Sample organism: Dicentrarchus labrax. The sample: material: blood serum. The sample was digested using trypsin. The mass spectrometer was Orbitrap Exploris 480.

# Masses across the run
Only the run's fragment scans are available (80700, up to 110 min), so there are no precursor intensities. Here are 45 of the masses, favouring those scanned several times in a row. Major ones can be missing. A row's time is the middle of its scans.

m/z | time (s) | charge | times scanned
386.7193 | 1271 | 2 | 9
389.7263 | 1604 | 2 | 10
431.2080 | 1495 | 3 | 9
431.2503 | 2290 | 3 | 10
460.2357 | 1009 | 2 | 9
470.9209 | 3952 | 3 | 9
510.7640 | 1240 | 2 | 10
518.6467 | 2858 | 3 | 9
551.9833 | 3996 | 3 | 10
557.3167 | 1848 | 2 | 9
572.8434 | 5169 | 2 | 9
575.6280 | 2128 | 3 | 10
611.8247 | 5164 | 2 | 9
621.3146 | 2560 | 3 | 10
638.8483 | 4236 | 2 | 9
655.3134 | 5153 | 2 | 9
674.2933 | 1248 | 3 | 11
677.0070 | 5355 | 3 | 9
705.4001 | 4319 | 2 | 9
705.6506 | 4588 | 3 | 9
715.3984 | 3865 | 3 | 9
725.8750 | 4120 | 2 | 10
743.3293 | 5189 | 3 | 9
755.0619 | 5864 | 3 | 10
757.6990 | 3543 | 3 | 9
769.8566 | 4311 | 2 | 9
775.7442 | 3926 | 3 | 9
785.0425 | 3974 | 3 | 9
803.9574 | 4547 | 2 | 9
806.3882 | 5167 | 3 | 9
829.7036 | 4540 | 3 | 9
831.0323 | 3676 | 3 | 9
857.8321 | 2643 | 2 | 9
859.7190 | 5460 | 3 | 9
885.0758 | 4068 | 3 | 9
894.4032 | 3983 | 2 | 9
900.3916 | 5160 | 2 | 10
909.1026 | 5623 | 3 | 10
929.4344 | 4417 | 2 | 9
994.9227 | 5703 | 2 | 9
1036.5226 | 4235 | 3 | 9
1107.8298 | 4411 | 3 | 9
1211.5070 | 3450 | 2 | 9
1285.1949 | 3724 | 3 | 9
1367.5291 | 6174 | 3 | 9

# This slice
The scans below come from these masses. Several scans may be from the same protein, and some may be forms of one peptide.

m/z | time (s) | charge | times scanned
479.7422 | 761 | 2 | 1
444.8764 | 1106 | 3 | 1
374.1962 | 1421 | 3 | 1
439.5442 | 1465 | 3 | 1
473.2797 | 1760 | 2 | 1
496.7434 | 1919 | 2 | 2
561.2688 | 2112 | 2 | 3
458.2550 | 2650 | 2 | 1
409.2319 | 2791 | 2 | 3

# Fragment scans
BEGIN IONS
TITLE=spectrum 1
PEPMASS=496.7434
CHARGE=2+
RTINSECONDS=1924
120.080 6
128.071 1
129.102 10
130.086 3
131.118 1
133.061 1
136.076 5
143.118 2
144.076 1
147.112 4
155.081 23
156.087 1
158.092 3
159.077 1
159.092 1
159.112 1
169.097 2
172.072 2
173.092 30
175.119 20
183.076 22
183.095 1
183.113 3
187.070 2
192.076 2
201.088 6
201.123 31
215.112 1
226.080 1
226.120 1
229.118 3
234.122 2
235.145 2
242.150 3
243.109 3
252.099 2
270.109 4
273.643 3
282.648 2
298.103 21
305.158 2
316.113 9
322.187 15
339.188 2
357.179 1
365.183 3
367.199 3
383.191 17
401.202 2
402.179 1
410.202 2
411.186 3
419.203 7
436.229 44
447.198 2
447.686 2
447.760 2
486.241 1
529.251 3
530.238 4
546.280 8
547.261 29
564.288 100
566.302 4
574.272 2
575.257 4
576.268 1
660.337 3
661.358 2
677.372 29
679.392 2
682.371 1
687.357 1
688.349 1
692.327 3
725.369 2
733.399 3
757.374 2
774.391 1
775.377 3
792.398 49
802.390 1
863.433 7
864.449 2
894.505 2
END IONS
Interpreted peaks: 175.119 (y(1)+), 322.187 (y(2)+), 436.229 (y(3)+), 564.288 (y(4)+), 282.648 (y(4)++), 677.372 (y(5)+), 339.188 (y(5)++), 792.398 (y(6)+), 863.433 (y(7)+), 201.088 (b(2)+), 316.113 (b(3)+), 158.092 (y(1)-NH3+), 305.158 (y(2)-NH3+), 419.203 (y(3)-NH3+), 546.280 (y(4)-H2O+), 547.261 (y(4)-NH3+), 774.391 (y(6)-H2O+), 775.377 (y(6)-NH3+), 183.076 (b(2)-H2O+), 298.103 (b(3)-H2O+), 411.186 (b(4)-H2O+), 173.092 (a(2)+), 159.077 (int(AD-CO)), 187.070 (int(AD)), 201.123 (int(DI-CO)), 215.112 (int(QN-CO)), 229.118 (int(DI)), 242.150 (int(IQ)), 243.109 (int(QN)), 357.179 (int(DIQ)), 120.080 (Imm-F)
Top candidate: EADIQNFR [99%]

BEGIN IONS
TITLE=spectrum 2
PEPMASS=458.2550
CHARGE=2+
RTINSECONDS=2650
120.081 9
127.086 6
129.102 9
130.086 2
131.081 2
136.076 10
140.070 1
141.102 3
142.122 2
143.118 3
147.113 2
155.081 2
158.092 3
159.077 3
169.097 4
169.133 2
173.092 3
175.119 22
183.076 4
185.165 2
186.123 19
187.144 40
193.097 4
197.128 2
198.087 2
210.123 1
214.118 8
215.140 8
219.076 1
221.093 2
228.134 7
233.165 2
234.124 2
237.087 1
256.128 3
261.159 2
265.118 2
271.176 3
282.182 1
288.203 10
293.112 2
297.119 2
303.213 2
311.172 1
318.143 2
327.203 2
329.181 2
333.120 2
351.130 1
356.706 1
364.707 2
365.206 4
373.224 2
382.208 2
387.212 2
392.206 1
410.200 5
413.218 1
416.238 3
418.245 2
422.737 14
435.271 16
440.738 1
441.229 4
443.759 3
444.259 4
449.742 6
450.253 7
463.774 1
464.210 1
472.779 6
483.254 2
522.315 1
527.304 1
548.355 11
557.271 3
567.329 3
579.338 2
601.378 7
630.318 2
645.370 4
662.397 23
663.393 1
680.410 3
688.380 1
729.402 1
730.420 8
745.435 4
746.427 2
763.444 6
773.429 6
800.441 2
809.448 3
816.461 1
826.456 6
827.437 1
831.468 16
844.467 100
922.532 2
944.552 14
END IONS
Interpreted peaks: -
Top candidate: unknown
Seems to contain ions of: TLNVLTEGLQKR, 3+, precursor 457.94. Ions: 175.119 (y(1)+), 215.140 (b(2)+), 303.213 (y(2)+), 329.181 (b(3)+), 601.378 (y(5)+), 730.420 (y(6)+), 831.468 (y(7)+), 944.552 (y(8)+)

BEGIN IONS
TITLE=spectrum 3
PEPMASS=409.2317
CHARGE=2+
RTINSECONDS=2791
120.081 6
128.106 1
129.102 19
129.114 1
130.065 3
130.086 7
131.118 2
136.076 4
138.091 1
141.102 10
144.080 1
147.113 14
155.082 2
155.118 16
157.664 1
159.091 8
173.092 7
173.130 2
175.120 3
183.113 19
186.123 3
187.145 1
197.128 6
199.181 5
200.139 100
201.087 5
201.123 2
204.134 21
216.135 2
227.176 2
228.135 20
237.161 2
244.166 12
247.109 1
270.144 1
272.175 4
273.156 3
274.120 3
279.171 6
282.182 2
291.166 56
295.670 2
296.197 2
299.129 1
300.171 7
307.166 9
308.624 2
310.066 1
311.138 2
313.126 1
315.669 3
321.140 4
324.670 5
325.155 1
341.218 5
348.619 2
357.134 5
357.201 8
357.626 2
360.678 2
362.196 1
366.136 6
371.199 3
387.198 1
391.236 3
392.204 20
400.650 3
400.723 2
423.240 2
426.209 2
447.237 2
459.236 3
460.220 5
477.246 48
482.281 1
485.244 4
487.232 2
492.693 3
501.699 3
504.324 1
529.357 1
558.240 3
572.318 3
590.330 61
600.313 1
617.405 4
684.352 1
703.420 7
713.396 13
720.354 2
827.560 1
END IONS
Interpreted peaks: 147.113 (y(1)+), 204.134 (y(2)+), 291.166 (y(3)+), 477.246 (y(4)+), 590.330 (y(5)+), 295.670 (y(5)++), 703.420 (y(6)+), 228.135 (b(2)+), 341.218 (b(3)+), 129.102 (y(1)-H2O+), 130.086 (y(1)-NH3+), 186.123 (y(2)-H2O+), 273.156 (y(3)-H2O+), 459.236 (y(4)-H2O+), 460.220 (y(4)-NH3+), 572.318 (y(5)-H2O+), 200.139 (a(2)+), 400.723 (parent-NH3++), 199.181 (int(LL-CO)), 227.176 (int(LL)), 272.175 (int(LW-CO)), 274.120 (int(WS)), 300.171 (int(LW)), 159.091 (Imm-W)
Top candidate: NLLWSGK [99%]

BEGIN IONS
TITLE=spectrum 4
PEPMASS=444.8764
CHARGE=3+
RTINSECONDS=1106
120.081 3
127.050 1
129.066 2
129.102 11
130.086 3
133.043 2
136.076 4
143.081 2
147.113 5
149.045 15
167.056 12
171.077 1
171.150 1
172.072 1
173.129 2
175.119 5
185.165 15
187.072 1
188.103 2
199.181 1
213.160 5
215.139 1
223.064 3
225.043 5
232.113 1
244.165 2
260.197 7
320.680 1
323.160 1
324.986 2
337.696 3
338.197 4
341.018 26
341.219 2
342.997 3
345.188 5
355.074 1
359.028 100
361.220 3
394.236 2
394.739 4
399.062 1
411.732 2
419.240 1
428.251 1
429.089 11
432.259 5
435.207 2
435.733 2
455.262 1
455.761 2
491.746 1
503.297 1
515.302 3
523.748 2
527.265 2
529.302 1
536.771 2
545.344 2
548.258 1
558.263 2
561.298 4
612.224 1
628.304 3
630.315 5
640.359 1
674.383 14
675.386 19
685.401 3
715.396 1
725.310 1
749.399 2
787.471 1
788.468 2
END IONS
Interpreted peaks: 175.119 (y(1)+), 361.220 (y(3)+), 432.259 (y(4)+), 545.344 (y(5)+), 749.399 (y(7)+), 523.748 (y(9)++), 685.401 (y(7)-CH4SO+), 491.746 (y(9)-CH4SO++), 188.103 (a(2)+), 133.043 (Imm-C(cam))
Top candidate: NTAC[+57.0215]HGM[+15.9949]LASVR [90%]

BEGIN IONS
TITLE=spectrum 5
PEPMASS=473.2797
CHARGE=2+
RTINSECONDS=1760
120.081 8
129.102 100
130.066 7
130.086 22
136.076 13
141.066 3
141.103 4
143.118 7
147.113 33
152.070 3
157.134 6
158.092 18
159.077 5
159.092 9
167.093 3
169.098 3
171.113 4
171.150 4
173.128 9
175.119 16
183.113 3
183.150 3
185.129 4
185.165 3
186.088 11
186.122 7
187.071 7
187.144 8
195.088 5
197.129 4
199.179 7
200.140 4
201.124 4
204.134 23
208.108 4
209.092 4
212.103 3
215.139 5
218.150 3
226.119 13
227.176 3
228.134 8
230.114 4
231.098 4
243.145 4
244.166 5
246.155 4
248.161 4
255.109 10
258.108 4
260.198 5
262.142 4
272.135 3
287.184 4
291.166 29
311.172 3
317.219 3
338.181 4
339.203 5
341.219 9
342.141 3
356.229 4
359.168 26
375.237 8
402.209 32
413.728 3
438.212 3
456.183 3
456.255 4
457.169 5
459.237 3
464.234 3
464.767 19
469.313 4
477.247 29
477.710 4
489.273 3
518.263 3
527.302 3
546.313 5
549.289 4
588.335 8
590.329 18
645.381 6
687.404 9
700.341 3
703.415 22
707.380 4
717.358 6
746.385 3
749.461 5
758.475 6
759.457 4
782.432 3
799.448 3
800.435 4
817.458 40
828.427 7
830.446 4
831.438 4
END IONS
Against scan 3, this peptide measures about 128.10 Da heavier. Shared peaks include that scan's y(1)+, y(2)+, y(3)+, y(4)+, y(5)+ and y(6)+. Moved by the same mass: scan 3's b(2)+ to 356.229 (b(3)+ here), b(3)+ to 469.313 (b(4)+ here).
Interpreted peaks: 147.113 (y(1)+), 204.134 (y(2)+), 291.166 (y(3)+), 477.247 (y(4)+), 590.329 (y(5)+), 703.415 (y(6)+), 817.458 (y(7)+), 243.145 (b(2)+), 356.229 (b(3)+), 469.313 (b(4)+), 799.448 (b(7)+), 129.102 (y(1)-H2O+), 130.086 (y(1)-NH3+), 186.122 (y(2)-H2O+), 459.237 (y(4)-H2O+), 800.435 (y(7)-NH3+), 226.119 (b(2)-NH3+), 339.203 (b(3)-NH3+), 464.767 (parent-NH3++), 341.219 (int(NLL)), 159.092 (Imm-W)
Top candidate: KNLLWSGK [99%]

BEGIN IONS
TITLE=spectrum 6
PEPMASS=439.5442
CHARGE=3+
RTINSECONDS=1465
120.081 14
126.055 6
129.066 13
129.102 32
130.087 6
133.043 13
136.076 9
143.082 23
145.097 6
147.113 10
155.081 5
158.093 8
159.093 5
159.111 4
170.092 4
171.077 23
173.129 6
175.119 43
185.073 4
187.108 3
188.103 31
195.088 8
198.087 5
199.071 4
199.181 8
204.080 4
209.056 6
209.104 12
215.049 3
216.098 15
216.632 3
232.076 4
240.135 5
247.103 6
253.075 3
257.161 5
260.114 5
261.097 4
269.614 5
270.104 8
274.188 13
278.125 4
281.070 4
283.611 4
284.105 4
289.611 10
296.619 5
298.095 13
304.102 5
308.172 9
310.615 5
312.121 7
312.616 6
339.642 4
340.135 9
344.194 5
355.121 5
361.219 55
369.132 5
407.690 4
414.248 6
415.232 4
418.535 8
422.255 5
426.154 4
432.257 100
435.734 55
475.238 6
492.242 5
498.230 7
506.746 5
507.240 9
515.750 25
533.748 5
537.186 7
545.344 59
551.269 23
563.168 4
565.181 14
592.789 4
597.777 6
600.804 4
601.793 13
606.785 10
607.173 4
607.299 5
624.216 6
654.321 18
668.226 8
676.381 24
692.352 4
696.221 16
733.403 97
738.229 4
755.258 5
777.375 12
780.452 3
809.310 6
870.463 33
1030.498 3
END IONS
Against scan 4, this peptide measures about 16.00 Da lighter. Recurring here: scan 4's y(1)+, y(3)+, y(4)+ and y(5)+. Shifted by that mass, divided by the ion's charge: scan 4's y(7)+ to 733.403, y(9)++ to 515.750.
Interpreted peaks: 175.119 (y(1)+), 274.188 (y(2)+), 361.219 (y(3)+), 432.257 (y(4)+), 216.632 (y(4)++), 545.344 (y(5)+), 676.381 (y(6)+), 733.403 (y(7)+), 870.463 (y(8)+), 435.734 (y(8)++), 1030.498 (y(9)+), 515.750 (y(9)++), 551.269 (y(10)++), 601.793 (y(11)++), 216.098 (b(2)+), 158.093 (y(1)-NH3+), 257.161 (y(2)-NH3+), 344.194 (y(3)-NH3+), 414.248 (y(4)-H2O+), 415.232 (y(4)-NH3+), 506.746 (y(9)-H2O++), 507.240 (y(9)-NH3++), 592.789 (y(11)-H2O++), 198.087 (b(2)-H2O+), 199.071 (b(2)-NH3+), 283.611 (b(5)-H2O++), 284.105 (b(5)-NH3++), 624.216 (b(6)-NH3+), 312.121 (b(6)-H2O++), 312.616 (b(6)-NH3++), 755.258 (b(7)-NH3+), 188.103 (a(2)+), 187.108 (int(SV)), 195.088 (int(HG)), 204.080 (int(AC[+57.0215]-CO)), 232.076 (int(AC[+57.0215])), 270.104 (int(C[+57.0215]H-CO)), 298.095 (int(C[+57.0215]H)), 355.121 (int(C[+57.0215]HG)), 369.132 (int(AC[+57.0215]H)), 426.154 (int(AC[+57.0215]HG)), 133.043 (Imm-C(cam))
Top candidate: NTAC[+57.0215]HGMLASVR [99%]

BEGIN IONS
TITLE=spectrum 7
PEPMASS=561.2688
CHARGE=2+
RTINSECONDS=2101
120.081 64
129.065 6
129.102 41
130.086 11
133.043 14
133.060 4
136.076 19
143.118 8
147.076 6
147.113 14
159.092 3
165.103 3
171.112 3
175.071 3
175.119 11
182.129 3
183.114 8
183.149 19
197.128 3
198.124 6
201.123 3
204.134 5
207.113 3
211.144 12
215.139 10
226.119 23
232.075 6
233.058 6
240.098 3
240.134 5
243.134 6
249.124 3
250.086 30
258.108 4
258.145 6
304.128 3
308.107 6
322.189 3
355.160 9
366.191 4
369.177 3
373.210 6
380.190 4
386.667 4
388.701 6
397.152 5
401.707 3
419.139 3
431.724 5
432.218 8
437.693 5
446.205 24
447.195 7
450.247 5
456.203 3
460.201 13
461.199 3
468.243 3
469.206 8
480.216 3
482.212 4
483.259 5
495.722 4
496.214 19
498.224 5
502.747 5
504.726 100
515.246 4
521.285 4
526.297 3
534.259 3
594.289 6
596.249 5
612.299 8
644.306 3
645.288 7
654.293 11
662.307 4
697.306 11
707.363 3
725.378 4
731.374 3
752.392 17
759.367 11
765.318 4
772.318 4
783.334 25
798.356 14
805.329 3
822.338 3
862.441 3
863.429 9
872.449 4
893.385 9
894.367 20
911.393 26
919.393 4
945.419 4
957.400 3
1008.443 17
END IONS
Interpreted peaks: 250.086 (y(2)+), 397.152 (y(3)+), 654.293 (y(5)+), 783.334 (y(6)+), 911.393 (y(7)+), 456.203 (y(7)++), 1008.443 (y(8)+), 504.726 (y(8)++), 211.144 (b(2)+), 468.243 (b(4)+), 725.378 (b(6)+), 872.449 (b(7)+), 232.075 (y(2)-H2O+), 765.318 (y(6)-H2O+), 893.385 (y(7)-H2O+), 894.367 (y(7)-NH3+), 447.195 (y(7)-H2O++), 495.722 (y(8)-H2O++), 496.214 (y(8)-NH3++), 183.149 (a(2)+), 198.124 (int(PQ-CO)), 226.119 (int(PQ)), 240.098 (int(QE-H2O)), 240.134 (int(EK-H2O)), 258.108 (int(QE)), 258.145 (int(EK)), 308.107 (int(FC[+57.0215])), 355.160 (int(PQE)), 483.259 (int(PQEK)), 515.246 (int(QEKE)), 534.259 (int(EKEF)), 612.299 (int(PQEKE)), 759.367 (int(PQEKEF)), 120.081 (Imm-F), 133.043 (Imm-C(cam))
Top candidate: LPQEKEFC[+57.0215]A [99%]

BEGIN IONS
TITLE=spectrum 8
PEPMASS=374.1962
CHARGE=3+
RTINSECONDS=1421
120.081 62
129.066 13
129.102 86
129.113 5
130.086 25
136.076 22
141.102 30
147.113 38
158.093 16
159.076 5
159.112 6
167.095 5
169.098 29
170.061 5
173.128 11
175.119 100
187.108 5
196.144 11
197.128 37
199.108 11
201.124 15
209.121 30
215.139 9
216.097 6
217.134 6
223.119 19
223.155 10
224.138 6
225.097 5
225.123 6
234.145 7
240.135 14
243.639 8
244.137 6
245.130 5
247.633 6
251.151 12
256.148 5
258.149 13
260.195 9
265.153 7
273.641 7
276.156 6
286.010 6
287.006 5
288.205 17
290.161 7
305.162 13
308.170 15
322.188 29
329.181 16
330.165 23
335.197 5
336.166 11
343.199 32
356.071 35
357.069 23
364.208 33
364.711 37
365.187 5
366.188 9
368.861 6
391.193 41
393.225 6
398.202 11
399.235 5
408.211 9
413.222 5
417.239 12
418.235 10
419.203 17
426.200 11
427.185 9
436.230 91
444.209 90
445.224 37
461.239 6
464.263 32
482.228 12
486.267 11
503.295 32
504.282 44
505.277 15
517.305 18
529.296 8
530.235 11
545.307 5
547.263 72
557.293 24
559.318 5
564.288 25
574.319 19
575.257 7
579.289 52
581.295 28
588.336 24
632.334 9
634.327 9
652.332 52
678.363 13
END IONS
Relative to scan 1, this peptide measures about 128.09 Da heavier. Shared peaks include that scan's y(1)+, y(2)+, y(3)+ and y(4)+. Shifted by that mass: scan 1's b(2)+ to 329.181 (b(3)+ here), b(3)+ to 444.209 (b(4)+ here).
Interpreted peaks: 175.119 (y(1)+), 322.188 (y(2)+), 436.230 (y(3)+), 564.288 (y(4)+), 329.181 (b(3)+), 444.209 (b(4)+), 557.293 (b(5)+), 158.093 (y(1)-NH3+), 305.162 (y(2)-NH3+), 419.203 (y(3)-NH3+), 547.263 (y(4)-NH3+), 240.135 (b(2)-H2O+), 426.200 (b(4)-H2O+), 427.185 (b(4)-NH3+), 391.193 (b(7)-H2O++), 529.296 (a(5)+), 120.081 (Imm-F), 129.113 (Imm-R)
Top candidate: KEADIQNFR [99%]

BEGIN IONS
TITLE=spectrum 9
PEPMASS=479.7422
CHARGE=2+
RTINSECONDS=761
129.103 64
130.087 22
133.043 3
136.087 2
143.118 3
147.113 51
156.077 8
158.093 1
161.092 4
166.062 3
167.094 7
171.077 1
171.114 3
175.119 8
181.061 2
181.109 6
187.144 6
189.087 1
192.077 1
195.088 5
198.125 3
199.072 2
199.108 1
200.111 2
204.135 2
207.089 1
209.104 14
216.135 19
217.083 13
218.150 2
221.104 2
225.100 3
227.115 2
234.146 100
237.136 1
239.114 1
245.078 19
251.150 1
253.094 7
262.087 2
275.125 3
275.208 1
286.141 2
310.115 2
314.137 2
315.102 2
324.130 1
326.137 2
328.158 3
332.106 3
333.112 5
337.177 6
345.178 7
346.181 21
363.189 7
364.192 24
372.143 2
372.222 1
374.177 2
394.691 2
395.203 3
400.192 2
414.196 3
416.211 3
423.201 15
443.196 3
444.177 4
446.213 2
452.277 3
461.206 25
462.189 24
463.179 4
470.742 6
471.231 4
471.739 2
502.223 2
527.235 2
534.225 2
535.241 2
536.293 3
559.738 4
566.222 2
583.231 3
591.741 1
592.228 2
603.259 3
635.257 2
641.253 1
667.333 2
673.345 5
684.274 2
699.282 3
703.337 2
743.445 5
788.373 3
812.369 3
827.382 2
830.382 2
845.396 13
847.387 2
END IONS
Interpreted peaks: 147.113 (y(1)+), 275.208 (y(2)+), 536.293 (y(4)+), 673.345 (y(5)+), 337.177 (y(5)++), 788.373 (y(6)+), 394.691 (y(6)++), 845.396 (y(7)+), 171.114 (b(2)+), 286.141 (b(3)+), 423.201 (b(4)+), 583.231 (b(5)+), 684.274 (b(6)+), 812.369 (b(7)+), 129.103 (y(1)-H2O+), 130.087 (y(1)-NH3+), 827.382 (y(7)-H2O+), 414.196 (y(7)-H2O++), 143.118 (a(2)+), 395.203 (a(4)+), 470.742 (parent-H2O++), 471.231 (parent-NH3++), 310.115 (int(GDH)), 133.043 (Imm-C(cam))
Top candidate: IGDHC[+57.0215]TKK [99%]

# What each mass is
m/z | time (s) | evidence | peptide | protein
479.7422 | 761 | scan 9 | IGDHC[+57.0215]TKK | apom
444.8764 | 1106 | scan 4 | NTAC[+57.0215]HGM[+15.9949]LASVR | apom
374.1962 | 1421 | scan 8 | KEADIQNFR | apom
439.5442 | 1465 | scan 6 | NTAC[+57.0215]HGMLASVR | apom
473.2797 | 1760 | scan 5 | KNLLWSGK | apom
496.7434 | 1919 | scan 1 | EADIQNFR | apom
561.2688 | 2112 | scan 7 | LPQEKEFC[+57.0215]A | apom
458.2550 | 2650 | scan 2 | no label | -
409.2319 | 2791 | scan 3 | NLLWSGK | apom

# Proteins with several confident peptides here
- Scans 1, 3, 4, 5, 6, 7, 8 and 9: 7 peptides of Apolipoprotein M (apom, A0A8C4ENL3). These scans cover residues 52-60, 85-92, 114-121 and 170-190 of its 190 residues.